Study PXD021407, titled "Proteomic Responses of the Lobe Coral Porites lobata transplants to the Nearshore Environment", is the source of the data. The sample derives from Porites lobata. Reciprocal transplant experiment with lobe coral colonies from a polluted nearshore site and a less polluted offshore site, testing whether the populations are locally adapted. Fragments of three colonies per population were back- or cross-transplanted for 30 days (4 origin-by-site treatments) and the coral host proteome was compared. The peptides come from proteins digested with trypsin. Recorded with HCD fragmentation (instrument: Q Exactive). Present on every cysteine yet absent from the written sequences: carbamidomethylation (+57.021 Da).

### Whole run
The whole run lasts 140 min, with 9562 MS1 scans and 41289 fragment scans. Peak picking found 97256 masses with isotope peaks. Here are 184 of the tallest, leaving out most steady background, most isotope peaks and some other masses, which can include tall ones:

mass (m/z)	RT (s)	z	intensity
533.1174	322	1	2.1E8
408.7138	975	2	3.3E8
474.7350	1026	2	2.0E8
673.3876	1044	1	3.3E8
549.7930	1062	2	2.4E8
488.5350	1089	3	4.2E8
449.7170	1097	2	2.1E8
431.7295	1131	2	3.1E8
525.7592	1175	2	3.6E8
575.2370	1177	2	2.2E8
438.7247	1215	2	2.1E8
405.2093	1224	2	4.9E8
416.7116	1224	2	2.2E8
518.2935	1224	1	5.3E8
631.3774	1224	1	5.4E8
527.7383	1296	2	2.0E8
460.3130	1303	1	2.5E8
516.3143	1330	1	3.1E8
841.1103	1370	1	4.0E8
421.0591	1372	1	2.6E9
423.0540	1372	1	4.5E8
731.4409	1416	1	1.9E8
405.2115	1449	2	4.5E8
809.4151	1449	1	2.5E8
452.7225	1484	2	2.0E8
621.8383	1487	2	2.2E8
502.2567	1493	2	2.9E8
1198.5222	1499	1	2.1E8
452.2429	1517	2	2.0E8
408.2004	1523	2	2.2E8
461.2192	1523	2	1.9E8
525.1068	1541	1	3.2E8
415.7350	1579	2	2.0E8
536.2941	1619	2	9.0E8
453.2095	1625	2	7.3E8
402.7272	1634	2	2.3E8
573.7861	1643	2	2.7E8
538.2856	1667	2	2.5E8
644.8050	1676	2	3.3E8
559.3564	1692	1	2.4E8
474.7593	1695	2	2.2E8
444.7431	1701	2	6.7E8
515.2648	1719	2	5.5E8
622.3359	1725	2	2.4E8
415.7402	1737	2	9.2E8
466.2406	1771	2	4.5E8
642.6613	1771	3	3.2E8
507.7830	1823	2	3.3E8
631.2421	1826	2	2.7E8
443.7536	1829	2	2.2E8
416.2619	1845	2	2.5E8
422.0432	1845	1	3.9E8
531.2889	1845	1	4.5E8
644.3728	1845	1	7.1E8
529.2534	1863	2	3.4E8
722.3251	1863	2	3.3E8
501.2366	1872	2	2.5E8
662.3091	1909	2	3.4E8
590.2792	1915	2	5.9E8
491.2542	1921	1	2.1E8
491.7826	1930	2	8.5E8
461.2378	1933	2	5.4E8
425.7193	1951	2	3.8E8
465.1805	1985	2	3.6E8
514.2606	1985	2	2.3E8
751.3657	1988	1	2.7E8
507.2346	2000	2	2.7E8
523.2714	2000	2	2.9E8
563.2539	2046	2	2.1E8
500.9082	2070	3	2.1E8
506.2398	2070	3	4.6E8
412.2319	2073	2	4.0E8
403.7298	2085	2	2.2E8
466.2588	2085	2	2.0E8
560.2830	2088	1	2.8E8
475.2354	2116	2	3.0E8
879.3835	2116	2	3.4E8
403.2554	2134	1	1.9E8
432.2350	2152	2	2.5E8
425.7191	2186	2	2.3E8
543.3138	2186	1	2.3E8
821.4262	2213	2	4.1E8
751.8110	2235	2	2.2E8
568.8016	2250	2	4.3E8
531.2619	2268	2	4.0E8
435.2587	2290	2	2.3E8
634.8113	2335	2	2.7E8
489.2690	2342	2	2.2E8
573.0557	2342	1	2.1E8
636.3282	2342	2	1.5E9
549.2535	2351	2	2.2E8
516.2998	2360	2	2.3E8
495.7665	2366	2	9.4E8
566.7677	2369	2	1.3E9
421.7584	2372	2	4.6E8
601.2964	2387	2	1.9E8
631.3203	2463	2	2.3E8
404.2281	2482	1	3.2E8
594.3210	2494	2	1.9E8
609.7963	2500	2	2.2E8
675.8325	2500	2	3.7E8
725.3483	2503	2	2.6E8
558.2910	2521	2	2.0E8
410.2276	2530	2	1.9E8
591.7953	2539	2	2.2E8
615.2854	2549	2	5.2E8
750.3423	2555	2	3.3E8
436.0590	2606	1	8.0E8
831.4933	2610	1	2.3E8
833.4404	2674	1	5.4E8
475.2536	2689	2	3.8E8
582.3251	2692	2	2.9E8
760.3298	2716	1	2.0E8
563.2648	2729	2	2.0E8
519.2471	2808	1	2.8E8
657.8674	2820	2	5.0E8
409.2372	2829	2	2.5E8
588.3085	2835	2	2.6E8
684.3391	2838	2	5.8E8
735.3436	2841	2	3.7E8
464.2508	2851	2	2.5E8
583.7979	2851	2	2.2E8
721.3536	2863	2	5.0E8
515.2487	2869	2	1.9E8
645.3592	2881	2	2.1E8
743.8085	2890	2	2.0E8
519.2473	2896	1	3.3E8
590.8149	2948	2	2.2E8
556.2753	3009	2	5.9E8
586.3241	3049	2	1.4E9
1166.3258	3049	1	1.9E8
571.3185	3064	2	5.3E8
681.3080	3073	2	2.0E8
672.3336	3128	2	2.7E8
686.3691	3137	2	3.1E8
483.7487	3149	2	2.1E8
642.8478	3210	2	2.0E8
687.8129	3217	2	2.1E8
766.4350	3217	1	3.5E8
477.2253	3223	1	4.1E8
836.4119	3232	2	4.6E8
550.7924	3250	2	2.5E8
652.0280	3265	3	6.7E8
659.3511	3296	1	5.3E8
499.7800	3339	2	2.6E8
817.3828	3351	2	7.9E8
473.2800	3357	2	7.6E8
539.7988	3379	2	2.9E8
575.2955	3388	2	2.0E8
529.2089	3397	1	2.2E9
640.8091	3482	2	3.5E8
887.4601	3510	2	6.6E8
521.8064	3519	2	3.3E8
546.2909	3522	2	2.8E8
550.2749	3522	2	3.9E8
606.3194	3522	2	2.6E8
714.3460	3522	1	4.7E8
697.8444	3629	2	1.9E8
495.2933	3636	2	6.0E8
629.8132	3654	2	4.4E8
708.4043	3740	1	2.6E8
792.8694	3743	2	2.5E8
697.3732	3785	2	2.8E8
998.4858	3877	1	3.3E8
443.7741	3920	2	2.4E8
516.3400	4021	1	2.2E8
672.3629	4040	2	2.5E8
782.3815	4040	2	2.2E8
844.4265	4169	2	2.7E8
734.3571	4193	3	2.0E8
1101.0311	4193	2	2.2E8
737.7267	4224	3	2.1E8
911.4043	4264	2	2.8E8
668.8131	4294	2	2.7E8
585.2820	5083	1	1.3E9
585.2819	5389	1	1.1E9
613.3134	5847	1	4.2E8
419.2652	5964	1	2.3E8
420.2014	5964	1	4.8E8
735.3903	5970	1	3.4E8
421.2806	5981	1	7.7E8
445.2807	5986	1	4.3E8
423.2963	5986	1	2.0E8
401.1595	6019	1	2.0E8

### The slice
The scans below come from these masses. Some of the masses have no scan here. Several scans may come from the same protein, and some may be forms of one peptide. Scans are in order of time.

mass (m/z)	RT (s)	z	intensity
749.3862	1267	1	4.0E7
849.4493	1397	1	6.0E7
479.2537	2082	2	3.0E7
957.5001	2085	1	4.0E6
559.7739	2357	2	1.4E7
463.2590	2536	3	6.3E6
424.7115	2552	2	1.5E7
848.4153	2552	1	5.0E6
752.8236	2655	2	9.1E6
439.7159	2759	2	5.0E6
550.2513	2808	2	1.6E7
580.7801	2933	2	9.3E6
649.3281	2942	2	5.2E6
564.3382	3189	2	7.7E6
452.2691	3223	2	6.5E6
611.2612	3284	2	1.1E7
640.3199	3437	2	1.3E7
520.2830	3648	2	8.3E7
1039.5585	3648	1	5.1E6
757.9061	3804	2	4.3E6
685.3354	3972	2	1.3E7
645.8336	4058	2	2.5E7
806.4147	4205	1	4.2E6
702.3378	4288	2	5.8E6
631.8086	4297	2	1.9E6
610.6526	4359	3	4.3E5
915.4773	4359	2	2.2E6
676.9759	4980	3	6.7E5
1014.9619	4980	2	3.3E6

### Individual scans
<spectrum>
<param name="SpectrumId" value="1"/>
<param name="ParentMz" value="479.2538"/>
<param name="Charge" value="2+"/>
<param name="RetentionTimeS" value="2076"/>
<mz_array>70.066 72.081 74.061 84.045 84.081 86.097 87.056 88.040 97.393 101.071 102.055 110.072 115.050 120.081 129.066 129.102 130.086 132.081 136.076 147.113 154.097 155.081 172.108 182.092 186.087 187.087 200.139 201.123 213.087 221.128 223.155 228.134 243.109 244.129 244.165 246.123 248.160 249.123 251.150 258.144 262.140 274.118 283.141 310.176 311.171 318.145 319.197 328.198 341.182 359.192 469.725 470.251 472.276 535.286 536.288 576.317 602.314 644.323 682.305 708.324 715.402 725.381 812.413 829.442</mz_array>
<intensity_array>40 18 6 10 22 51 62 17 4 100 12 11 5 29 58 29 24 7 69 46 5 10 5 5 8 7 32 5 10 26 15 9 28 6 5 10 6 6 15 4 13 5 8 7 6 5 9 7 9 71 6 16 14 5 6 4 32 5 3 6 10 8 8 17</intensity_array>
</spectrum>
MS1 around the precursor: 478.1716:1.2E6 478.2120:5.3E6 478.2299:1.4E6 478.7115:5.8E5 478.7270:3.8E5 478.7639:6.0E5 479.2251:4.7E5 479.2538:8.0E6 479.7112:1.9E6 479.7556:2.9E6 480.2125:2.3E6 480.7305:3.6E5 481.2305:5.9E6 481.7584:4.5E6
Labelled peaks: y1 = 147.113, y2 = 262.140, y3 = 359.192, y4 = 472.276, y7 = 829.442, y1-H2O = 129.102, y1-NH3 = 130.086, y2-H2O = 244.129, y3-H2O = 341.182, y7-NH3 = 812.413, a1 = 101.071, precursor-H2O++ = 470.251, immonium P = 70.066, immonium Q-NH3 = 84.045, immonium K-NH3 = 84.081, immonium L/I = 86.097, immonium N = 87.056, immonium D = 88.040
Best candidate: QDKNIPDK [90%]
Source protein: Uncharacterized protein (PLOB_00009997, A0ABN8NFW3)

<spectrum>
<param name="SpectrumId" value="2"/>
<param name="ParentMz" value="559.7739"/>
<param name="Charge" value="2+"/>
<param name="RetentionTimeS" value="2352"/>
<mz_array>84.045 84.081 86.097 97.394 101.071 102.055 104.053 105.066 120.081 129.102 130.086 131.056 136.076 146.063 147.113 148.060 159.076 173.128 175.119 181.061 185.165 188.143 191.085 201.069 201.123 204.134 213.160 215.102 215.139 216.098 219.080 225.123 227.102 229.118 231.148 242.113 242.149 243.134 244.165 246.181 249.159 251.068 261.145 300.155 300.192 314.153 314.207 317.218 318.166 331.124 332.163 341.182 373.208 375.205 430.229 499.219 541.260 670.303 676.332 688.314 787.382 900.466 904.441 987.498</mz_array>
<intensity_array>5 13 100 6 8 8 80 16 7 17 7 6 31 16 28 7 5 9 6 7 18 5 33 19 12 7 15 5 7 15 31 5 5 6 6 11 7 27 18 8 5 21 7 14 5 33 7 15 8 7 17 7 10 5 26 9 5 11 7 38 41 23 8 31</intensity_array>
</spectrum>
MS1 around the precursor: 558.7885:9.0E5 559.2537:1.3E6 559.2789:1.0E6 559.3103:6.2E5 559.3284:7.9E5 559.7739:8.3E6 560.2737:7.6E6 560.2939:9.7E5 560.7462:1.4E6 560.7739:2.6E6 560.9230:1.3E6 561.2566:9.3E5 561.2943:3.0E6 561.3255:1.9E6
Labelled peaks: y1 = 147.113, y3 = 373.208, y4 = 430.229, y6 = 688.314, y7 = 787.382, y8 = 900.466, y9 = 987.498, b2 = 219.080, b3 = 332.163, y1-H2O = 129.102, y1-NH3 = 130.086, y5-H2O = 541.260, y6-H2O = 670.303, b2-H2O = 201.069, b3-H2O = 314.153, a2 = 191.085, int. SL-CO = 173.128, int. LV-CO = 185.165, int. SL = 201.123, int. LV = 213.160, int. PE = 227.102, int. VE = 229.118, int. SLV = 300.192, immonium E-H2O = 84.045, immonium K-NH3 = 84.081, immonium L/I = 86.097, immonium E = 102.055, immonium M = 104.053
Best candidate: MSLVEEGPEK [99%]
Source protein: Alpha-1,4 glucan phosphorylase (PLOB_00020549, A0ABN8NJC0)

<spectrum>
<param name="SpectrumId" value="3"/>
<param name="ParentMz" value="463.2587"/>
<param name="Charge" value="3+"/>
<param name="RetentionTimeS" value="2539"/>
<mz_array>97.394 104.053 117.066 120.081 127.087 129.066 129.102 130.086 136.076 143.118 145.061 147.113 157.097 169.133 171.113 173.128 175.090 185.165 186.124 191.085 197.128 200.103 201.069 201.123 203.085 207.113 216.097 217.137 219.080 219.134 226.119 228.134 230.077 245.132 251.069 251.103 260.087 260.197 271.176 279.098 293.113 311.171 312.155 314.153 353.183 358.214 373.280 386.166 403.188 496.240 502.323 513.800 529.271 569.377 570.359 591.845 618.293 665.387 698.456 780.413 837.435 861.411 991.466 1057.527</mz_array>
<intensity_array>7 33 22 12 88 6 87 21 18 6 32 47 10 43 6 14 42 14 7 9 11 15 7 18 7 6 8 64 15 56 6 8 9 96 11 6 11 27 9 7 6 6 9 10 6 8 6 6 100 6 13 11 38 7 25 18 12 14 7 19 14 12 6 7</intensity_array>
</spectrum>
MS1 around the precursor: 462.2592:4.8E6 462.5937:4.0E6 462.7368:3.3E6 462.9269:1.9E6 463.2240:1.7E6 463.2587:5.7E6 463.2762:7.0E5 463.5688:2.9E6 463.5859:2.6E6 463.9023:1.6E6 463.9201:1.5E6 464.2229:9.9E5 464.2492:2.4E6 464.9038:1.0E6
Labelled peaks: y1 = 147.113, y2 = 260.197, y5 = 570.359, y6 = 698.456, y9++ = 513.800, y11++ = 591.845, b2 = 203.085, y1-H2O = 129.102, y1-NH3 = 130.086, a2 = 175.090, immonium M = 104.053
Best candidate: AMGVNDVKPVNIK selected as M+3 [90%]
Source protein: Alpha-1,4 glucan phosphorylase (PLOB_00020549, A0ABN8NJC0)

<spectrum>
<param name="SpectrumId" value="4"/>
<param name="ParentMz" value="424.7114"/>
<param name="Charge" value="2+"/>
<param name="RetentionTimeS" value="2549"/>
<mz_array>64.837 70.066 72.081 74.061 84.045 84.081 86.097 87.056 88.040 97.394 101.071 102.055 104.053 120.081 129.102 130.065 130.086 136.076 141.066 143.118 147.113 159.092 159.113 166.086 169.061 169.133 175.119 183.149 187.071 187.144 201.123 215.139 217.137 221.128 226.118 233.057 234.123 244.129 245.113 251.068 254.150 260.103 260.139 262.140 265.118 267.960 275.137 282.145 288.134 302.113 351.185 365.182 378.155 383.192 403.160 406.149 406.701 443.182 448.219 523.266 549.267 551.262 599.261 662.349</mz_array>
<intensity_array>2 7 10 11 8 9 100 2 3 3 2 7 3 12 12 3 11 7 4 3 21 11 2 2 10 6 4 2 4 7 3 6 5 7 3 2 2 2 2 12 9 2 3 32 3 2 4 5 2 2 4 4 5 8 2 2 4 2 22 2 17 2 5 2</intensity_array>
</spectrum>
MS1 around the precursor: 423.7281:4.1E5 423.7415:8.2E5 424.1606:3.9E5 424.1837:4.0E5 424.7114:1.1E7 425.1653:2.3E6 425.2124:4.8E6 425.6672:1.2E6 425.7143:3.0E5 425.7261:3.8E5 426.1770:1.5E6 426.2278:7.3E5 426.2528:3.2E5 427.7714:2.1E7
Labelled peaks: y1 = 147.113, y2 = 262.140, y3 = 448.219, y4 = 549.267, y4++ = 275.137, y5 = 662.349, b2 = 187.071, y1-H2O = 129.102, y1-NH3 = 130.086, y2-H2O = 244.129, y2-NH3 = 245.113, y6-H2O++ = 351.185, b2-H2O = 169.061, b3-H2O = 282.145, b4-H2O = 383.192, a1 = 102.055, int. LT-CO = 187.144, int. LT = 215.139, int. TW-CO = 260.139, int. TW = 288.134, int. WD = 302.113, int. TWD = 403.160, immonium T = 74.061, immonium E-H2O = 84.045, immonium K-NH3 = 84.081, immonium L/I = 86.097, immonium D = 88.040, immonium W = 159.092
Best candidate: EGLTWDK [99%]
Source protein: Alpha-1,4 glucan phosphorylase (PLOB_00020549, A0ABN8NJC0)

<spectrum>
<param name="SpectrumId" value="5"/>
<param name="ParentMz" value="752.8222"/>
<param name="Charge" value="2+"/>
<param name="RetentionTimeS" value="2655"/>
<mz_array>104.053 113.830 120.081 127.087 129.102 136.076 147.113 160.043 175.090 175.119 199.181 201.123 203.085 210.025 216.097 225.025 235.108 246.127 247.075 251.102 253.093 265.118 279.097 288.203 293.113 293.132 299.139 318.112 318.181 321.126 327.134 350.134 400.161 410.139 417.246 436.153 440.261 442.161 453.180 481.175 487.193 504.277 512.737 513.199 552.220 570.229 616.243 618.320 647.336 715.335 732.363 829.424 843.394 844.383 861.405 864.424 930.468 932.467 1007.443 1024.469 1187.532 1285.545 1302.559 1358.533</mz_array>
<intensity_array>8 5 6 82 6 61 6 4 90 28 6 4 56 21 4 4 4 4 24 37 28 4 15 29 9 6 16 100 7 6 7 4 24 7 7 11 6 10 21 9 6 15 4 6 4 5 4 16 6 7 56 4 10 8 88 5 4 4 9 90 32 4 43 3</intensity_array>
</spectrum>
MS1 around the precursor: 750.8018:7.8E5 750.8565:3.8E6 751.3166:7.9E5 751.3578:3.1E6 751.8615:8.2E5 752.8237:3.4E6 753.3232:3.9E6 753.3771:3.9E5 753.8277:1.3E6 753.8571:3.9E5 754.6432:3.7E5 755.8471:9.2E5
Labelled peaks: y1 = 175.119, y2 = 288.203, y3 = 417.246, y4 = 504.277, y5 = 618.320, y6 = 732.363, y7 = 861.405, y8 = 1024.469, y8++ = 512.737, y9 = 1187.532, y10 = 1302.559, b2 = 203.085, b3 = 318.112, b4 = 481.175, y6-NH3 = 715.335, y7-H2O = 843.394, y7-NH3 = 844.383, y8-NH3 = 1007.443, a2 = 175.090, a4 = 453.180, int. MD = 247.075, int. DY-CO = 251.102, int. YE-CO = 265.118, int. DY = 279.097, int. YE = 293.113, int. YY-CO = 299.139, int. YY = 327.134, int. MDY = 410.139, int. DYY = 442.161, immonium M = 104.053, immonium Y = 136.076
Best candidate: AMDYYENNSELR [99%]
Source protein: Alpha-1,4 glucan phosphorylase (PLOB_00020549, A0ABN8NJC0)

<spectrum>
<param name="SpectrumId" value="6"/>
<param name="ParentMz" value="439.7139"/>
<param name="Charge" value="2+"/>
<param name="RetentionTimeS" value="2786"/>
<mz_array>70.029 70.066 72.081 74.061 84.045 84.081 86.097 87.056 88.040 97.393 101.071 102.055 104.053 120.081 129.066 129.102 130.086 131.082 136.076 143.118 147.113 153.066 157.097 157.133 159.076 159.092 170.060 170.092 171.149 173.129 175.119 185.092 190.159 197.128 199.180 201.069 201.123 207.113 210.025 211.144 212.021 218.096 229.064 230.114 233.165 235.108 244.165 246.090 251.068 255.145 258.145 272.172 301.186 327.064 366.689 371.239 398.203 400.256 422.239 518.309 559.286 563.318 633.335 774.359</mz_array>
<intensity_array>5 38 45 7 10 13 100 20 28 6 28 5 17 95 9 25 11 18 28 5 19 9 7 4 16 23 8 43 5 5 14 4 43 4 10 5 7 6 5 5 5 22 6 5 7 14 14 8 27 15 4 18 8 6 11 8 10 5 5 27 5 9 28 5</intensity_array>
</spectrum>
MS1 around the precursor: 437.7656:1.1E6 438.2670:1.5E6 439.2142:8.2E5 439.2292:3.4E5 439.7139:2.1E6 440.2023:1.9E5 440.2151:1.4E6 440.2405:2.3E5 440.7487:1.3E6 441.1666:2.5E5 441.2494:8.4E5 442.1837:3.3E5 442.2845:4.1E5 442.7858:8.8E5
Labelled peaks: y1 = 175.119, y2 = 272.172, y3 = 371.239, y4 = 518.309, y5 = 633.335, b2 = 246.090, y2-NH3 = 255.145, b2-NH3 = 229.064, a1 = 87.056, a2 = 218.096, immonium P = 70.066, immonium V = 72.081, immonium D = 88.040, immonium M = 104.053, immonium F = 120.081
Best candidate: NMDFVPR [99%]
Source protein: Alpha-1,4 glucan phosphorylase (PLOB_00020549, A0ABN8NJC0)

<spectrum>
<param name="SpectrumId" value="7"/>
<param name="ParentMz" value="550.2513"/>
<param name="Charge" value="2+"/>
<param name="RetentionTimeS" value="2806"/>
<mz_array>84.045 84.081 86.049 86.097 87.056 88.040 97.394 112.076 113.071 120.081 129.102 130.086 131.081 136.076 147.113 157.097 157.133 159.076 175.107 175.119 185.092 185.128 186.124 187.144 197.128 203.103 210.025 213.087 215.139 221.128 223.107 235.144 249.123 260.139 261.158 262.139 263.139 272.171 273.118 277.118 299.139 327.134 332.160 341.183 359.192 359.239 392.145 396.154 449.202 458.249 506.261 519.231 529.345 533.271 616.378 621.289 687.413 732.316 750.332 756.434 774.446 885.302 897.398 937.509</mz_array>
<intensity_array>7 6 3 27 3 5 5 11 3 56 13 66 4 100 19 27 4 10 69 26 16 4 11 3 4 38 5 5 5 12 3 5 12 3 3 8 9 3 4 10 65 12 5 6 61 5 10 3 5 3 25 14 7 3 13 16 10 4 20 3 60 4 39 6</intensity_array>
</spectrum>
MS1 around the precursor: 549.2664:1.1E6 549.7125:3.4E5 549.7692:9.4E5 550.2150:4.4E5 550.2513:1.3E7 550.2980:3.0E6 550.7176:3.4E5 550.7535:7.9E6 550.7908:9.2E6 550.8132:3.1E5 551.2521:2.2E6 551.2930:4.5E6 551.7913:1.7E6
Labelled peaks: y1 = 147.113, y2 = 262.139, y3 = 359.192, y4 = 506.261, y5 = 621.289, y6 = 750.332, y7 = 897.398, y7++ = 449.202, b2 = 203.103, y1-H2O = 129.102, y1-NH3 = 130.086, y3-H2O = 341.183, y6-H2O = 732.316, b2-H2O = 185.092, b3-H2O = 332.160, a2 = 175.107, int. PD = 213.087, int. TF-CO = 221.128, int. TF = 249.123, int. FE = 277.118, int. FED = 392.145, immonium E-H2O = 84.045, immonium K-NH3 = 84.081, immonium D = 88.040, immonium F = 120.081
Best candidate: TTFEDFPDK [99%]
Source protein: Alpha-1,4 glucan phosphorylase (PLOB_00020549, A0ABN8NJC0)

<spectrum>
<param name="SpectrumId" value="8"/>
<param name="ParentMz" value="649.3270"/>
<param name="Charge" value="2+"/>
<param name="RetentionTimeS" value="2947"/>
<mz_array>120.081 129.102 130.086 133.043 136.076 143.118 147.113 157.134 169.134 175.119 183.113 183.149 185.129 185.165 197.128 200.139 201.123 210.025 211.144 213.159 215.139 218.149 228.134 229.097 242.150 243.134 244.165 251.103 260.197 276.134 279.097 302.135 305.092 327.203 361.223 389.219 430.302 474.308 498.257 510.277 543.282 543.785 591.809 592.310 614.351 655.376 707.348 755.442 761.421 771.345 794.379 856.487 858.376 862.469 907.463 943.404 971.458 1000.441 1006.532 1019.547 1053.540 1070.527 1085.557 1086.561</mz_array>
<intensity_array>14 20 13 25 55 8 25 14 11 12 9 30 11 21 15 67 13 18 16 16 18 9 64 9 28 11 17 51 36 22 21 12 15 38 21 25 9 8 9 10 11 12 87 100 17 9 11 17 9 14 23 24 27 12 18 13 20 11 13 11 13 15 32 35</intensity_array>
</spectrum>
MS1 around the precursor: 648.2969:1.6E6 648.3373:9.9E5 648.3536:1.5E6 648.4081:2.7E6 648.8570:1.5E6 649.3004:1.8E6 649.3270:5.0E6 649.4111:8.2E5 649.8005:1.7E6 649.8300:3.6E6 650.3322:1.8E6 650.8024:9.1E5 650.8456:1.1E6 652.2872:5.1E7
Labelled peaks: y1 = 147.113, y7 = 755.442, y8 = 856.487, y9 = 1019.547, y9++ = 510.277, y10++ = 591.809, b2 = 279.097, y1-H2O = 129.102, y1-NH3 = 130.086, a2 = 251.103, immonium Y = 136.076, y10++ iso1 = 592.310
Best candidate: DYYTSLAHTVK [75%]
Source protein: Alpha-1,4 glucan phosphorylase (PLOB_00020549, A0ABN8NJC0), if the peptide is right

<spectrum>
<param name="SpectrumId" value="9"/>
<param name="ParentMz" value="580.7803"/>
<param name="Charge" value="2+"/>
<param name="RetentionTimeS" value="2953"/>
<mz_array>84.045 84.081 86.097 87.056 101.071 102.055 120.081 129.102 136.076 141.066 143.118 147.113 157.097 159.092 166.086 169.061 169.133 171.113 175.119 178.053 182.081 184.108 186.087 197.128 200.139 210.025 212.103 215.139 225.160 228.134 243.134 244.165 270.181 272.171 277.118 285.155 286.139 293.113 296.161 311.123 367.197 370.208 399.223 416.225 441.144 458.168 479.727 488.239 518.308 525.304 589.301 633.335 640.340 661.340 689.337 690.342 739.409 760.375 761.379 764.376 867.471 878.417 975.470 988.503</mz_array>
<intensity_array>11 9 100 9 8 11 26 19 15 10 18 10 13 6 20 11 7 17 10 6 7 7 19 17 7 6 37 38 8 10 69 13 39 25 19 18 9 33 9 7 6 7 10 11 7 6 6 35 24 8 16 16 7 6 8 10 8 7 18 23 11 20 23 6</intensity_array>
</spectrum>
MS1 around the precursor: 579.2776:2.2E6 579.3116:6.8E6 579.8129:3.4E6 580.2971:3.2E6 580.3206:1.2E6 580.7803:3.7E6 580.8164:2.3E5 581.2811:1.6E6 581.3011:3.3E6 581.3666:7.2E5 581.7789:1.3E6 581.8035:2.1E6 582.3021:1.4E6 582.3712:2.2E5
Relative to scan 6, this peptide measures about 282.13 Da heavier. The peaks in common include scan 6's y1, y2, y4 and y5.
Labelled peaks: y1 = 175.119, y2 = 272.171, y4 = 518.308, y5 = 633.335, y6 = 764.376, y7 = 878.417, y8 = 975.470, y8++ = 488.239, b2 = 186.087, y8-NH3++ = 479.727, b2-NH3 = 169.061, int. PNMD = 458.168, immonium N = 87.056, immonium F = 120.081
Best candidate: ANPNMDFVPR [99%]
Source protein: Alpha-1,4 glucan phosphorylase (PLOB_00020549, A0ABN8NJC0)

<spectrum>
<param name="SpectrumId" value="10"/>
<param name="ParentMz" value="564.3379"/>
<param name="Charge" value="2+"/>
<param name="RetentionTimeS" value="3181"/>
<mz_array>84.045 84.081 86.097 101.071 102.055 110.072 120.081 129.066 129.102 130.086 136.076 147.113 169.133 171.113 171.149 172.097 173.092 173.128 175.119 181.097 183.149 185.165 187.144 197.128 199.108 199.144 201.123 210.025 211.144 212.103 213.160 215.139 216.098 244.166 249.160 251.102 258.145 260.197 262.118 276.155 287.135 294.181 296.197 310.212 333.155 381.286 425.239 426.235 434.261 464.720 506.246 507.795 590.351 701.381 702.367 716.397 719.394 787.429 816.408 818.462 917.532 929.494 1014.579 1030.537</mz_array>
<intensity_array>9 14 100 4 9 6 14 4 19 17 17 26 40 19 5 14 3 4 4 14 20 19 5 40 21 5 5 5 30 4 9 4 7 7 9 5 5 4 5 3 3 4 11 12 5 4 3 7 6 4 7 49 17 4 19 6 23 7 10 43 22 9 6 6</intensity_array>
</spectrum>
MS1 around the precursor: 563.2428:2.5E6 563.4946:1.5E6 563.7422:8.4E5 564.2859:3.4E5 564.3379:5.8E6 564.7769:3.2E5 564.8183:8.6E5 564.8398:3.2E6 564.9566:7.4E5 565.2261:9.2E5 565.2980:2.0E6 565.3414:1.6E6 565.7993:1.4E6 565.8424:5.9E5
Labelled peaks: y1 = 147.113, y2 = 260.197, y4 = 434.261, y6 = 590.351, y7 = 719.394, y8 = 818.462, y9 = 917.532, y10 = 1014.579, y10++ = 507.795, b2 = 211.144, b3 = 310.212, y1-H2O = 129.102, y1-NH3 = 130.086, y7-H2O = 701.381, y7-NH3 = 702.367, a2 = 183.149, int. PV-CO = 169.133, int. VV-CO = 171.149, int. SL-CO = 173.128, int. PV = 197.128, int. VV = 199.144, int. SL = 201.123, int. PVV = 296.197, int. PVVE = 425.239, immonium E-H2O = 84.045, immonium K-NH3 = 84.081, immonium L/I = 86.097, immonium E = 102.055
Best candidate: LPVVEGVSSLK [99%]
Source protein: Alpha-1,4 glucan phosphorylase (PLOB_00020549, A0ABN8NJC0)

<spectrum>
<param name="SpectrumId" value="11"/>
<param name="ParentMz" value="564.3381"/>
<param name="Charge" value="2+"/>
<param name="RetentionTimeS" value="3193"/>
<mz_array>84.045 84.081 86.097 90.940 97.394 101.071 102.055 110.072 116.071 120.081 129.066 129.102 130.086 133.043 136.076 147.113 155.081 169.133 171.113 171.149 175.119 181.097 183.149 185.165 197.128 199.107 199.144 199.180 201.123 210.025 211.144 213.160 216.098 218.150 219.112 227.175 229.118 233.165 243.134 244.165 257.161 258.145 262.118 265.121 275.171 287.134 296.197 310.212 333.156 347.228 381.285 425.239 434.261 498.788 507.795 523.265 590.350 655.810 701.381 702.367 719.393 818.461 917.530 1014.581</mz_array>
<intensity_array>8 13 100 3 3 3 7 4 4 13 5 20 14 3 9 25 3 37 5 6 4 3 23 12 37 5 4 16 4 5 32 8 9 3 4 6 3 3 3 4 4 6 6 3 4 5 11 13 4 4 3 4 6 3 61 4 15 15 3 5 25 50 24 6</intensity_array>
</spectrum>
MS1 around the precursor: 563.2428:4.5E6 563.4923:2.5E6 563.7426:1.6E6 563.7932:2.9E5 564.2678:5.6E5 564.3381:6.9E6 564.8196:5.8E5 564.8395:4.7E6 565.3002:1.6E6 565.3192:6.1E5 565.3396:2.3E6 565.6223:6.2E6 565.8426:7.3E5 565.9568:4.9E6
Same precursor as scan 10 and at about the same time. Recurring here: that scan's y1, y4, y6, y7, y8, y9, y10 and y10++.
Labelled peaks: y1 = 147.113, y3 = 347.228, y4 = 434.261, y6 = 590.350, y7 = 719.393, y8 = 818.461, y9 = 917.530, y10 = 1014.581, y10++ = 507.795, b2 = 211.144, b3 = 310.212, y1-H2O = 129.102, y1-NH3 = 130.086, y7-H2O = 701.381, y7-NH3 = 702.367, y10-H2O++ = 498.788, a2 = 183.149, int. PV-CO = 169.133, int. VV-CO = 171.149, int. PV = 197.128, int. VV = 199.144, int. SL = 201.123, int. VE = 229.118, int. PVV = 296.197, int. PVVE = 425.239, immonium E-H2O = 84.045, immonium K-NH3 = 84.081, immonium L/I = 86.097, immonium E = 102.055
Best candidate: LPVVEGVSSLK [99%]
Source protein: Alpha-1,4 glucan phosphorylase (PLOB_00020549, A0ABN8NJC0)

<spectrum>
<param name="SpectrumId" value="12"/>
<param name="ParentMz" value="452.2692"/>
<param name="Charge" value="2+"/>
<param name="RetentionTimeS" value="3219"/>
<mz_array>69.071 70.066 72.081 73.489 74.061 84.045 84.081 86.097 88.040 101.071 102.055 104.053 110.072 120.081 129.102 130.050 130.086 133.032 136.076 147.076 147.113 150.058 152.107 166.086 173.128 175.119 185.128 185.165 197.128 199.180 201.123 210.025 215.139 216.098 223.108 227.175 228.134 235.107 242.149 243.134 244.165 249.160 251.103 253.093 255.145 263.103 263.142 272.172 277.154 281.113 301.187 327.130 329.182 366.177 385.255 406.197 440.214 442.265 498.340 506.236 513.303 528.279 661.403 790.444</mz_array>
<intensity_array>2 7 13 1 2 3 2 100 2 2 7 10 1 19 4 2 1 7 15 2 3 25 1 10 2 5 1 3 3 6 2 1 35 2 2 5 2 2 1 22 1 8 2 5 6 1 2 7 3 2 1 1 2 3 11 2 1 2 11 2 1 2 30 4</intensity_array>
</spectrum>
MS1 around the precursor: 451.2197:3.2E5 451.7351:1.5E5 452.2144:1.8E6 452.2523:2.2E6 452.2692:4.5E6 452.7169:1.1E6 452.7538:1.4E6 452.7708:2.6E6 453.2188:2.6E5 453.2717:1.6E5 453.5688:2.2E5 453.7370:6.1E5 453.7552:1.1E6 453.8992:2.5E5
Labelled peaks: y1 = 175.119, y2 = 272.172, y3 = 385.255, y4 = 498.340, y5 = 661.403, y6 = 790.444, b2 = 243.134, b3 = 406.197, y2-NH3 = 255.145, a2 = 215.139, int. IL-CO = 199.180, int. IL = 227.175, int. YI-CO = 249.160, int. YI = 277.154, immonium P = 70.066, immonium E-H2O = 84.045, immonium L/I = 86.097, immonium E = 102.055, immonium Y = 136.076
Best candidate: LEYILPR [99%]
Source protein: Alpha-1,4 glucan phosphorylase (PLOB_00020549, A0ABN8NJC0)

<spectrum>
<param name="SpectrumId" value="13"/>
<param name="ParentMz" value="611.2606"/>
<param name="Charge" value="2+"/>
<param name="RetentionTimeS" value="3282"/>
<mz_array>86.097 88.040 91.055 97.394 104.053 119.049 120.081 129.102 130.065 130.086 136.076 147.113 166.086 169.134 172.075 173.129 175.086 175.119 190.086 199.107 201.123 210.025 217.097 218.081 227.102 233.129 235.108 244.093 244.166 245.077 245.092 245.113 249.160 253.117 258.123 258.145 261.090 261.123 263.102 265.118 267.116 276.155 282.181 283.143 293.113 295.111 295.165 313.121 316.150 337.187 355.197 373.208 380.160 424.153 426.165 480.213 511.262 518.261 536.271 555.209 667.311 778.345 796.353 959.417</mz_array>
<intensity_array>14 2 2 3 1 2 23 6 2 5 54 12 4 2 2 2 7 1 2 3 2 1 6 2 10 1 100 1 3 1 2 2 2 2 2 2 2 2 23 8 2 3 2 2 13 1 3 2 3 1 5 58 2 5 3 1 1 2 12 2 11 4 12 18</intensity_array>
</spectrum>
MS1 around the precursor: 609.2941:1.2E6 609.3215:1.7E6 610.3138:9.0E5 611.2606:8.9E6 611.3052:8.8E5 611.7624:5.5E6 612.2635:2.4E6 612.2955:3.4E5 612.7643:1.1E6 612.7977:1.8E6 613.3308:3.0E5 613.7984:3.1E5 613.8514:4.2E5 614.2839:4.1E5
Labelled peaks: y1 = 147.113, y2 = 276.155, y3 = 373.208, y4 = 536.271, y5 = 667.311, y6 = 796.353, y7 = 959.417, y7++ = 480.213, b2 = 263.102, b3 = 426.165, b4 = 555.209, y1-H2O = 129.102, y1-NH3 = 130.086, y2-H2O = 258.145, y3-H2O = 355.197, y4-H2O = 518.261, y6-H2O = 778.345, b2-H2O = 245.092, a1 = 88.040, a2 = 235.108, int. PE-CO = 199.107, int. PE = 227.102, int. YP-CO = 233.129, int. EM = 261.090, int. YP = 261.123, int. YE-CO = 265.118, int. MY-CO = 267.116, int. YE = 293.113, int. MY = 295.111, int. YEM = 424.153, immonium M = 104.053, immonium F = 120.081, immonium Y = 136.076
Best candidate: DFYEMYPEK [99%]
Source protein: Alpha-1,4 glucan phosphorylase (PLOB_00020549, A0ABN8NJC0)

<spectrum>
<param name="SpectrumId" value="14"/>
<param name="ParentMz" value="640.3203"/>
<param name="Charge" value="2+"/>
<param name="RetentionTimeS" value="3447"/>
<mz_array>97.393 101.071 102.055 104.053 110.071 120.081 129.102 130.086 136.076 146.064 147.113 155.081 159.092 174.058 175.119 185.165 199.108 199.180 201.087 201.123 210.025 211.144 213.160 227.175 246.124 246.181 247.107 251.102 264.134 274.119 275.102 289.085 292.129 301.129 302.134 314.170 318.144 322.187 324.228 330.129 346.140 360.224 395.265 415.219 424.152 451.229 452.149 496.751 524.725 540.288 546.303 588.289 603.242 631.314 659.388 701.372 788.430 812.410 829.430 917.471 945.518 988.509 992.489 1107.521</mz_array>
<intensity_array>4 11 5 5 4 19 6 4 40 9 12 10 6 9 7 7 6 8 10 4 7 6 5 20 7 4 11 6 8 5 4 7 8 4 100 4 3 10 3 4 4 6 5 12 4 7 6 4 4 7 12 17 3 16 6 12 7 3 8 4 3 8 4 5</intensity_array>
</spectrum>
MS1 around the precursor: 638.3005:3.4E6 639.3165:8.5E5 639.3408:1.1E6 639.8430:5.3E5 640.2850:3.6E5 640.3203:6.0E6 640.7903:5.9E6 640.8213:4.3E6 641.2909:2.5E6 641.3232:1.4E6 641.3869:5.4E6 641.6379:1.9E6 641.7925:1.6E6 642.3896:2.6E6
Labelled peaks: y1 = 147.113, y2 = 246.181, y3 = 360.224, y4 = 546.303, y5 = 659.388, y6 = 788.430, y7 = 917.471, y8 = 988.509, b2 = 292.129, y1-H2O = 129.102, y1-NH3 = 130.086, b2-H2O = 274.119, b2-NH3 = 275.102, b3-NH3 = 346.140, b5-H2O = 603.242, a1 = 101.071, a2 = 264.134, precursor-H2O++ = 631.314, int. AEE = 330.129, immonium E = 102.055, immonium Y = 136.076, immonium W = 159.092
Best candidate: QYAEEIWNVK [99%]
Source protein: Alpha-1,4 glucan phosphorylase (PLOB_00020549, A0ABN8NJC0)

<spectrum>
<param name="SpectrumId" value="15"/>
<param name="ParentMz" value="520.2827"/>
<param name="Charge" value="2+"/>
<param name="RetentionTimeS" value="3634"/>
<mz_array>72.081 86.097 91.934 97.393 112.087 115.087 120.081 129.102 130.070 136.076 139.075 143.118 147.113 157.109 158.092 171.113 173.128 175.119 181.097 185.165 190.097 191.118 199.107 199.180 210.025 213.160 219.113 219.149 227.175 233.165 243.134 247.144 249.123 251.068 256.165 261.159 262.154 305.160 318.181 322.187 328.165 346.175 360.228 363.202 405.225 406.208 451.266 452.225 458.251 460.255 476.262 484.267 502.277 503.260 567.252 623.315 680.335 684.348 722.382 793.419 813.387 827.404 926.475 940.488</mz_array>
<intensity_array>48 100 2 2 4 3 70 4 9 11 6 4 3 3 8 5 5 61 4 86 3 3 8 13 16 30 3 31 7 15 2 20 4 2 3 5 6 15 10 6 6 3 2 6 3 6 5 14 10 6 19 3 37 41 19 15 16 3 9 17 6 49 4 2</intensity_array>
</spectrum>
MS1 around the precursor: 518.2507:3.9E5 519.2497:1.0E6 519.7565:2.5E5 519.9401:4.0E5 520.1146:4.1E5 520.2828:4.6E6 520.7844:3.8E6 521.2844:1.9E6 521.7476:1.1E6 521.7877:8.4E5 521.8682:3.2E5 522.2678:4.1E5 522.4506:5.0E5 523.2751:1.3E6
Labelled peaks: y1 = 175.119, y3 = 452.225, y4 = 567.252, y5 = 680.335, y6 = 827.404, y7 = 926.475, b2 = 213.160, b3 = 360.228, y1-H2O = 157.109, y1-NH3 = 158.092, a2 = 185.165, int. VF-CO = 219.149, int. FL-CO = 233.165, int. VF = 247.144, int. FL = 261.159, immonium V = 72.081, immonium L/I = 86.097, immonium R-NH3 = 112.087, immonium F = 120.081, immonium Y = 136.076
Best candidate: LVFLDNYR [99%]
Source protein: Alpha-1,4 glucan phosphorylase (PLOB_00020549, A0ABN8NJC0)

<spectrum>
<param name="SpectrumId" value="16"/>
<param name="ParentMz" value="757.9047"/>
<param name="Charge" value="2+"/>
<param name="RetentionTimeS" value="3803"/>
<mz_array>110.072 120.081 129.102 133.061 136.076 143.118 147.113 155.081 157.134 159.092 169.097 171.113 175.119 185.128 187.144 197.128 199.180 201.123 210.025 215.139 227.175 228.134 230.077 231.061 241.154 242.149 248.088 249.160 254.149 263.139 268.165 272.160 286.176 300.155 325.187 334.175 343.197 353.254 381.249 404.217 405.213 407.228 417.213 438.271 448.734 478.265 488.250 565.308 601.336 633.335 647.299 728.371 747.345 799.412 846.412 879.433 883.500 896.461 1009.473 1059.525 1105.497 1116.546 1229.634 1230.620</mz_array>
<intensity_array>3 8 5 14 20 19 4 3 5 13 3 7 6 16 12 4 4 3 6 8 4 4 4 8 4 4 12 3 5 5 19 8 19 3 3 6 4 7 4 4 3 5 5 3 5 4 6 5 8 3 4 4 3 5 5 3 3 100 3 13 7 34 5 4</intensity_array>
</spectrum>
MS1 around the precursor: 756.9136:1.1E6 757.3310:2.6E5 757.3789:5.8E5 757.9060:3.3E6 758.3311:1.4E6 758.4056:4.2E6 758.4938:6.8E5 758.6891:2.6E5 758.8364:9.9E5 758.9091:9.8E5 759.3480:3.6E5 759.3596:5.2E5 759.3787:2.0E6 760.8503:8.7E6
Labelled peaks: y1 = 175.119, y5 = 565.308, y6 = 728.371, y7 = 799.412, y8 = 896.461, y8++ = 448.734, y9 = 1059.525, y10 = 1116.546, y11 = 1229.634, b2 = 185.128, b3 = 286.176, y8-NH3 = 879.433, b3-H2O = 268.165, b4-H2O = 381.249, b5-H2O = 438.271, b6-H2O = 601.336, a2 = 157.134, int. LG-CO = 143.118, int. PA = 169.097, int. LG = 171.113, int. TL-CO = 187.144, int. TL-H2O = 197.128, int. TL = 215.139, int. TLG-H2O = 254.149, int. TLG = 272.160, int. LGY = 334.175, int. ATLG = 343.197, immonium Y = 136.076
Best candidate: LATLGYPAYGYGIR [99%]
Source protein: Alpha-1,4 glucan phosphorylase (PLOB_00020549, A0ABN8NJC0)

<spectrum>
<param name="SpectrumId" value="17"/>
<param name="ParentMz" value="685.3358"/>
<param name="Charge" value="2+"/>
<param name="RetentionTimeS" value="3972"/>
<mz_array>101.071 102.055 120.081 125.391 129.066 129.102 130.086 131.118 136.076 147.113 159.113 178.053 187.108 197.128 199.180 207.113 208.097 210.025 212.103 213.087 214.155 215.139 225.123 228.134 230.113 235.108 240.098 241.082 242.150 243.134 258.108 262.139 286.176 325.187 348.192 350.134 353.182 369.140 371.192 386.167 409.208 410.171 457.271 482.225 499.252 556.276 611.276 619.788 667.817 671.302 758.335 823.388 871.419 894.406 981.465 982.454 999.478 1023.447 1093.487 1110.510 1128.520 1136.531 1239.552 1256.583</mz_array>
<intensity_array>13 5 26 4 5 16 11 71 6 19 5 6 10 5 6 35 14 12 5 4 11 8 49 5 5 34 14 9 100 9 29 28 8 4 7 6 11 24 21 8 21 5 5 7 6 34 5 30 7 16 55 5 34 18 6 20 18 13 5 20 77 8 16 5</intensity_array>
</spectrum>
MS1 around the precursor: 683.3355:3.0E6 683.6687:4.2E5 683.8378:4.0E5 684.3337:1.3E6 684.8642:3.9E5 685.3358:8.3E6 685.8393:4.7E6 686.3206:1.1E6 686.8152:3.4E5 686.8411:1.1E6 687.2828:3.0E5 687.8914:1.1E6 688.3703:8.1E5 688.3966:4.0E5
Labelled peaks: y1 = 147.113, y2 = 262.139, y3 = 409.208, y4 = 556.276, y5 = 671.302, y6 = 758.335, y7 = 871.419, y8 = 999.478, y9 = 1128.520, y10 = 1256.583, b2 = 242.150, b3 = 371.192, b4 = 499.252, y1-H2O = 129.102, y1-NH3 = 130.086, y8-H2O = 981.465, y8-NH3 = 982.454, y9-H2O = 1110.510, y10-NH3 = 1239.552, y10-H2O++ = 619.788, b2-NH3 = 225.123, b3-H2O = 353.182, b4-NH3 = 482.225, a2 = 214.155, int. QE-CO = 230.113, int. QE-H2O = 240.098, int. QE = 258.108, int. SDF = 350.134, int. QEQ = 386.167, int. DFF = 410.171, immonium Q = 101.071, immonium E = 102.055, immonium F = 120.081
Best candidate: IQEQLSDFFDK [99%]
Source protein: Heat shock protein 70 (PLOB_00036274, A0ABN8P469)

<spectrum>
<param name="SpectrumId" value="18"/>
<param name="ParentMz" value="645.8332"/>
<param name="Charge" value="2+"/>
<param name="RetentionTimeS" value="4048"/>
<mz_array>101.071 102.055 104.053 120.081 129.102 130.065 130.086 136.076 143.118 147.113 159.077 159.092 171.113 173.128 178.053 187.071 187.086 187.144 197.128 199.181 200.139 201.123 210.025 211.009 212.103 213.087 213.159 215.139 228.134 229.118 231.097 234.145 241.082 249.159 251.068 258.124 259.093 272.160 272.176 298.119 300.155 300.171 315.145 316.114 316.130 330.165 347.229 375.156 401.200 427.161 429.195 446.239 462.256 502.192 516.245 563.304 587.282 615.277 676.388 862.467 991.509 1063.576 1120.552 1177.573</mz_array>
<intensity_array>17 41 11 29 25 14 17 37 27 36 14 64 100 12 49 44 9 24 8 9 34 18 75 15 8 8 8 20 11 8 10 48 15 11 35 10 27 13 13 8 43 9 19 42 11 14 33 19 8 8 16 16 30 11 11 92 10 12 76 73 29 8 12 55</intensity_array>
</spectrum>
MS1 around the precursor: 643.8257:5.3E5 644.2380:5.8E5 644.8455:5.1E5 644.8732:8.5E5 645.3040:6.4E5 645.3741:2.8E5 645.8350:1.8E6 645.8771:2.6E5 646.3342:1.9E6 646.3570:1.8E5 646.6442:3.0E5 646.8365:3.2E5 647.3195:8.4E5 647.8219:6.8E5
Labelled peaks: y1 = 147.113, y2 = 234.145, y3 = 347.229, y4 = 462.256, y5 = 563.304, y6 = 676.388, y7 = 862.467, y8 = 991.509, y9 = 1120.552, y10 = 1177.573, b2 = 171.113, b3 = 300.155, b4 = 429.195, b5 = 615.277, y1-H2O = 129.102, y1-NH3 = 130.086, a2 = 143.118, a3 = 272.160, a4 = 401.200, a5 = 587.282, int. GE-CO = 159.077, int. LS-CO = 173.128, int. GE = 187.071, int. IT-CO = 187.144, int. IT-H2O = 197.128, int. LS = 201.123, int. IT = 215.139, int. DL = 229.118, int. EE-CO = 231.097, int. EE-H2O = 241.082, int. EE = 259.093, int. WI-CO = 272.176, int. EW-H2O = 298.119, int. WI = 300.171, int. GEE = 316.114, int. EW = 316.130, int. ITD = 330.165, int. GEEW = 502.192, int. WITD = 516.245, immonium E = 102.055, immonium W = 159.092
Best candidate: IGEEWITDLSK [99%]
Source protein: Alpha-1,4 glucan phosphorylase (PLOB_00020549, A0ABN8NJC0)

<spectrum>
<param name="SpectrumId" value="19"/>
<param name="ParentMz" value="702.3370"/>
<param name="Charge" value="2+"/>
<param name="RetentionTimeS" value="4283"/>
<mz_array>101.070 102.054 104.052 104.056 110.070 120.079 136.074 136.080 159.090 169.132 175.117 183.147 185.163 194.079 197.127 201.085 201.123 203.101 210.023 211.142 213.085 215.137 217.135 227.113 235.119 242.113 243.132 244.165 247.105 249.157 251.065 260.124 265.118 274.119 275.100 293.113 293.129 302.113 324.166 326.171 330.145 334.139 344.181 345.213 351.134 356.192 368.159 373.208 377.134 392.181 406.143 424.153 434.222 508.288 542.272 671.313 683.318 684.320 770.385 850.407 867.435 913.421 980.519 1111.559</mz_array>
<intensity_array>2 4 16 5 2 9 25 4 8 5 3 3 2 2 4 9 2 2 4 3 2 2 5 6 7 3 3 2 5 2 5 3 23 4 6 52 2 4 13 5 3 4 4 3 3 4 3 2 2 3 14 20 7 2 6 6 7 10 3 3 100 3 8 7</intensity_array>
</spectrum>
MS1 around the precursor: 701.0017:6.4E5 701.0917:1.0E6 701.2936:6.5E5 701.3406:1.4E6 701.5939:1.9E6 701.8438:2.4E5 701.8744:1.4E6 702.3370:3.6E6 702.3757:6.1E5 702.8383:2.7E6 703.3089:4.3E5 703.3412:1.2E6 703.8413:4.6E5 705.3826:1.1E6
Labelled peaks: y1 = 175.117, y4 = 542.272, y5 = 671.313, y6 = 770.385, y7 = 867.435, y7++ = 434.222, y8 = 980.519, y9 = 1111.559, b2 = 293.113, b3 = 424.153, y7-NH3 = 850.407, b2-H2O = 275.100, b3-H2O = 406.143, a1 = 102.054, a2 = 265.118, int. PV-CO = 169.132, int. IP-CO = 183.147, int. PV = 197.127, int. IP = 211.142, int. PVE = 326.171, int. FYG = 368.159, immonium M = 104.052, immonium F = 120.079, immonium Y = 136.074
Best candidate: EYMIPVEFYGR [99%]
Source protein: Alpha-1,4 glucan phosphorylase (PLOB_00020549, A0ABN8NJC0)

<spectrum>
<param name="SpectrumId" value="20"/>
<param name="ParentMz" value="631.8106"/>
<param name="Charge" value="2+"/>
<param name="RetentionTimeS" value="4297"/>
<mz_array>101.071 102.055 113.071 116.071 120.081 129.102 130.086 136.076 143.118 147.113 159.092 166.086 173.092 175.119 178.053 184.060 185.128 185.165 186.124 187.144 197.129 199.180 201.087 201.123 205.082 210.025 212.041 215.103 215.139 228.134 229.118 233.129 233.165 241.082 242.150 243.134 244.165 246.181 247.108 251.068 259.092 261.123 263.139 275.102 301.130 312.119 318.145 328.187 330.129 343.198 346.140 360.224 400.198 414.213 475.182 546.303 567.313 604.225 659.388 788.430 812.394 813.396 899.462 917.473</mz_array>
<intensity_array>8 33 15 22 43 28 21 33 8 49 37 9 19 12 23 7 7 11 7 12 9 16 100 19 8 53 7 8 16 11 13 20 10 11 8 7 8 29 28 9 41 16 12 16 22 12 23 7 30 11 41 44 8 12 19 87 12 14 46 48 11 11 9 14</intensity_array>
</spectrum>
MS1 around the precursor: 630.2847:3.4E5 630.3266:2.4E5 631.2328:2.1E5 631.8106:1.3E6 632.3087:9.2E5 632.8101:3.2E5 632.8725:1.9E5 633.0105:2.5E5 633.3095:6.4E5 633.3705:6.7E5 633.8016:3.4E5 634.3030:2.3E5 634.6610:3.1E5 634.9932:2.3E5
Relative to scan 14, the neutral mass is about 17.02 Da lighter. Recurring here: scan 14's y1, y2, y3, y4, y5, y6 and y7. Shifted by that mass: scan 14's b2 to 275.102.
Labelled peaks: y1 = 147.113, y2 = 246.181, y3 = 360.224, y4 = 546.303, y5 = 659.388, y6 = 788.430, y7 = 917.473, b2 = 275.102, b3 = 346.140, b4 = 475.182, b5 = 604.225, y1-H2O = 129.102, y1-NH3 = 130.086, y3-NH3 = 343.198, y7-H2O = 899.462, a2 = 247.108, a3 = 318.145, int. AE-CO = 173.092, int. AE = 201.087, int. EI-CO = 215.139, int. EE-H2O = 241.082, int. EI = 243.134, int. EE = 259.092, int. WN = 301.130, int. AEE-H2O = 312.119, int. AEE = 330.129, int. WNV = 400.198, int. IWN = 414.213, immonium Q = 101.071, immonium E = 102.055, immonium Y = 136.076, immonium W = 159.092
Best candidate: [-17.0265]-QYAEEIWNVK [90%]
Source protein: Alpha-1,4 glucan phosphorylase (PLOB_00020549, A0ABN8NJC0)

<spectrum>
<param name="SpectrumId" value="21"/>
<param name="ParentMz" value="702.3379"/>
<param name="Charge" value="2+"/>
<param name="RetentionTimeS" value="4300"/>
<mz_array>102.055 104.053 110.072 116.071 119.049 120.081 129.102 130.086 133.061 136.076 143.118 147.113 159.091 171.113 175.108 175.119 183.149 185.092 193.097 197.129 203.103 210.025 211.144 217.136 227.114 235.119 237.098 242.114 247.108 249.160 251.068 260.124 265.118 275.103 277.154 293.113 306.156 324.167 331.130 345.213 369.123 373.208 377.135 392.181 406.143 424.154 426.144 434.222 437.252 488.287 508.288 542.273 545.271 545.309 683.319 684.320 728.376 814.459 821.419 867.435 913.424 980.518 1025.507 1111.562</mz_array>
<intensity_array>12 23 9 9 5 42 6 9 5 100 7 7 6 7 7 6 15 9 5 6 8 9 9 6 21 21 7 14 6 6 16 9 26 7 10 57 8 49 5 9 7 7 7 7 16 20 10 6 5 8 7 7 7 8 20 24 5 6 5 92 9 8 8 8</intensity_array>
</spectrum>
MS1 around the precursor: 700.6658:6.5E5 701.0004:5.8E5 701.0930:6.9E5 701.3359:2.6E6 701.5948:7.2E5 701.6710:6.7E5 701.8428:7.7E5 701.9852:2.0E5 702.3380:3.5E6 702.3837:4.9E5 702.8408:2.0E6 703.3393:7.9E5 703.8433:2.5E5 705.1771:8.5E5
The same precursor as scan 19 and at about the same time. The peaks in common include that scan's b2, b3, y1, y4, y7, y7++, y8 and y9.
Labelled peaks: y1 = 175.119, y4 = 542.273, y7 = 867.435, y7++ = 434.222, y8 = 980.518, y9 = 1111.562, b2 = 293.113, b3 = 424.154, b2-H2O = 275.103, b3-H2O = 406.143, a1 = 102.055, a2 = 265.118, int. IP-CO = 183.149, int. PV = 197.129, int. IP = 211.144, immonium M = 104.053, immonium F = 120.081, immonium Y = 136.076
Best candidate: EYMIPVEFYGR [99%]
Source protein: Alpha-1,4 glucan phosphorylase (PLOB_00020549, A0ABN8NJC0)

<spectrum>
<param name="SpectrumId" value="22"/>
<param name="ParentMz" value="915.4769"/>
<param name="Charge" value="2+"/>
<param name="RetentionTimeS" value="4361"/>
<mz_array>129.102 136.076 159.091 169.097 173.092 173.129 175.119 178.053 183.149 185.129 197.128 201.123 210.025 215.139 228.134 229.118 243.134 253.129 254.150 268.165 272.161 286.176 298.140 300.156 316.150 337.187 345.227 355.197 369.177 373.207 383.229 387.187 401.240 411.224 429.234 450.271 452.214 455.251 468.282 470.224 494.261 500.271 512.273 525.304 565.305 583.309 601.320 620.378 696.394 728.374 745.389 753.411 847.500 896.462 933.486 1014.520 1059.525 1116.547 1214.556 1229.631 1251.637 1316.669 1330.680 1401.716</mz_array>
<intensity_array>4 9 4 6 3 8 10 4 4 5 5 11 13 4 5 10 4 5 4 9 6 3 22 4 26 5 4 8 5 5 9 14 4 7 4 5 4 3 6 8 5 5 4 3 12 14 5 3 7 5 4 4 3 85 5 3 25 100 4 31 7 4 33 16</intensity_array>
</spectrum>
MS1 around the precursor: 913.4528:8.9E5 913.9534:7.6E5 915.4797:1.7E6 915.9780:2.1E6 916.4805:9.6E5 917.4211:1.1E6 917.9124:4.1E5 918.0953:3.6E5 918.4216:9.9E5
Relative to scan 16, this peptide measures about 315.14 Da heavier. Shared peaks include scan 16's y1, y5, y6, y8, y9, y10 and y11. Shifted by that mass: scan 16's b2 to 500.271 (b5 here), b3 to 601.320 (b6 here).
Labelled peaks: y1 = 175.119, y3 = 345.227, y5 = 565.305, y6 = 728.374, y8 = 896.462, y9 = 1059.525, y10 = 1116.547, y11 = 1229.631, y12 = 1330.680, y13 = 1401.716, b2 = 229.118, b3 = 316.150, b4 = 429.234, b5 = 500.271, b6 = 601.320, b3-H2O = 298.140, b4-H2O = 411.224, b6-H2O = 583.309, b7-H2O = 696.394, b8-H2O = 753.411, a2 = 201.123, a4 = 401.240, int. PA = 169.097, int. AT = 173.092, int. LA = 185.129, int. TL-H2O = 197.128, int. TL = 215.139, int. SLA-H2O = 254.150, int. LAT-H2O = 268.165, int. SLA = 272.161, int. LAT = 286.176, int. SLAT = 373.207, int. DSLA = 387.187, immonium Y = 136.076
Best candidate: LDSLATLGYPAYGYGIR [99%]
Source protein: Alpha-1,4 glucan phosphorylase (PLOB_00020549, A0ABN8NJC0)

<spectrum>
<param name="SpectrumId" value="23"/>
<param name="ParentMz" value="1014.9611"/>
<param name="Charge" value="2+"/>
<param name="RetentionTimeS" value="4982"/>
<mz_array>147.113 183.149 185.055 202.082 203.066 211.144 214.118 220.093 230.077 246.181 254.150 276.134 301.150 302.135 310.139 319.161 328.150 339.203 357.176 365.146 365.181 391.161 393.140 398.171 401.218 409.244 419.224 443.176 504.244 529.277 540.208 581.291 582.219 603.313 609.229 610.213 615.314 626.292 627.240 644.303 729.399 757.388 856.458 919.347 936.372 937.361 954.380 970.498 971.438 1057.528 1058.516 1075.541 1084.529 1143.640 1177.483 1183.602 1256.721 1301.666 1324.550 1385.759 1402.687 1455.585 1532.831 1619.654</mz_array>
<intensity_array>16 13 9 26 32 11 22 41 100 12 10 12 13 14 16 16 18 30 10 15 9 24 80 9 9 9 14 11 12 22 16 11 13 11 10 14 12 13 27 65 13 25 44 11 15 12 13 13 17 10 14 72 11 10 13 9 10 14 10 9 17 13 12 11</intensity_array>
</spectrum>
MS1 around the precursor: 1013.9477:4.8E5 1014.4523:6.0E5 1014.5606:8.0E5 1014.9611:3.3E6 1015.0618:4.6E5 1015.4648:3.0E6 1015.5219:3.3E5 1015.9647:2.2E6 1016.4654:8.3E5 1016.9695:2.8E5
Labelled peaks: y2 = 220.093, y3 = 319.161, y10 = 1075.541, y13 = 1402.687, b2 = 230.077, b3 = 393.140, b4 = 540.208, b5 = 627.240, b8 = 954.380, y2-NH3 = 203.066, y3-H2O = 301.150, y3-NH3 = 302.135, y10-H2O = 1057.528, y10-NH3 = 1058.516, b5-H2O = 609.229, b5-NH3 = 610.213, b8-H2O = 936.372, b8-NH3 = 937.361, a2 = 202.082, a3 = 365.146, int. VN = 214.118, int. PGV = 254.150, int. FQ = 276.134, int. PTE-H2O = 310.139, int. PTE = 328.150, int. QDI = 357.176, int. FQD = 391.161, int. YFS = 398.171, int. PGVF = 401.218, int. FQDI = 504.244, int. PGVFQ = 529.277, int. PTEPGV = 581.291, int. PGVFQD = 644.303
Best candidate: DNYFSPTEPGVFQDIVNS [90%]
Source protein: Alpha-1,4 glucan phosphorylase (PLOB_00020549, A0ABN8NJC0)

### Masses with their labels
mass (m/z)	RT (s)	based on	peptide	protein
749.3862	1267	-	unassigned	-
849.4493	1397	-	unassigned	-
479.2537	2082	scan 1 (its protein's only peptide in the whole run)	QDKNIPDK	Uncharacterized protein (A0ABN8NFW3) (rests on one peptide)
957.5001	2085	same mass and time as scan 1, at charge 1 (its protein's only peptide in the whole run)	QDKNIPDK	Uncharacterized protein (A0ABN8NFW3) (rests on one peptide)
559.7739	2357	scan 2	MSLVEEGPEK	Alpha-1,4 glucan phosphorylase (A0ABN8NJC0)
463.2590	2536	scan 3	AMGVNDVKPVNIK selected as M+3	Alpha-1,4 glucan phosphorylase (A0ABN8NJC0)
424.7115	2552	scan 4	EGLTWDK	Alpha-1,4 glucan phosphorylase (A0ABN8NJC0)
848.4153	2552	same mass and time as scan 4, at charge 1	EGLTWDK	Alpha-1,4 glucan phosphorylase (A0ABN8NJC0)
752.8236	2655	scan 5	AMDYYENNSELR	Alpha-1,4 glucan phosphorylase (A0ABN8NJC0)
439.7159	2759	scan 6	NMDFVPR	Alpha-1,4 glucan phosphorylase (A0ABN8NJC0)
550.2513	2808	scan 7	TTFEDFPDK	Alpha-1,4 glucan phosphorylase (A0ABN8NJC0)
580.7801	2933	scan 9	ANPNMDFVPR	Alpha-1,4 glucan phosphorylase (A0ABN8NJC0)
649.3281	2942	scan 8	DYYTSLAHTVK (uncertain)	Alpha-1,4 glucan phosphorylase (A0ABN8NJC0), if the peptide is right
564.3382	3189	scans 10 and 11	LPVVEGVSSLK	Alpha-1,4 glucan phosphorylase (A0ABN8NJC0)
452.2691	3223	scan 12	LEYILPR	Alpha-1,4 glucan phosphorylase (A0ABN8NJC0)
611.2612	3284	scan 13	DFYEMYPEK	Alpha-1,4 glucan phosphorylase (A0ABN8NJC0)
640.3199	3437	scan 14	QYAEEIWNVK	Alpha-1,4 glucan phosphorylase (A0ABN8NJC0)
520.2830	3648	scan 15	LVFLDNYR	Alpha-1,4 glucan phosphorylase (A0ABN8NJC0)
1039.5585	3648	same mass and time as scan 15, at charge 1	LVFLDNYR	Alpha-1,4 glucan phosphorylase (A0ABN8NJC0)
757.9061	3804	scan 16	LATLGYPAYGYGIR	Alpha-1,4 glucan phosphorylase (A0ABN8NJC0)
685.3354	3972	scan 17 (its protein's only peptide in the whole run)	IQEQLSDFFDK	Heat shock protein 70 (A0ABN8P469) (rests on one peptide)
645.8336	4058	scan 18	IGEEWITDLSK	Alpha-1,4 glucan phosphorylase (A0ABN8NJC0)
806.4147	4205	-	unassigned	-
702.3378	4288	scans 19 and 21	EYMIPVEFYGR	Alpha-1,4 glucan phosphorylase (A0ABN8NJC0)
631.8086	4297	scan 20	[-17.0265]-QYAEEIWNVK	Alpha-1,4 glucan phosphorylase (A0ABN8NJC0)
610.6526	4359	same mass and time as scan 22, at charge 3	LDSLATLGYPAYGYGIR	Alpha-1,4 glucan phosphorylase (A0ABN8NJC0)
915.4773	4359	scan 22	LDSLATLGYPAYGYGIR	Alpha-1,4 glucan phosphorylase (A0ABN8NJC0)
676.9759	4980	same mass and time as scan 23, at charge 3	DNYFSPTEPGVFQDIVNS	Alpha-1,4 glucan phosphorylase (A0ABN8NJC0)
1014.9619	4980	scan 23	DNYFSPTEPGVFQDIVNS	Alpha-1,4 glucan phosphorylase (A0ABN8NJC0)

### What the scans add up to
- Scans 2, 3, 4, 5, 6, 7, 9, 10, 11, 12, 13, 14, 15, 16, 18, 19, 20, 21, 22 and 23: 17 peptides of Alpha-1,4 glucan phosphorylase (PLOB_00020549, A0ABN8NJC0). These scans cover residues 20-30, 146-162, 198-208, 329-337, 362-368, 406-412, 442-451, 484-492, 521-531, 606-615, 656-663, 742-753, 761-778 and 833-855 of its 855 residues. Scan 8 may belong here too.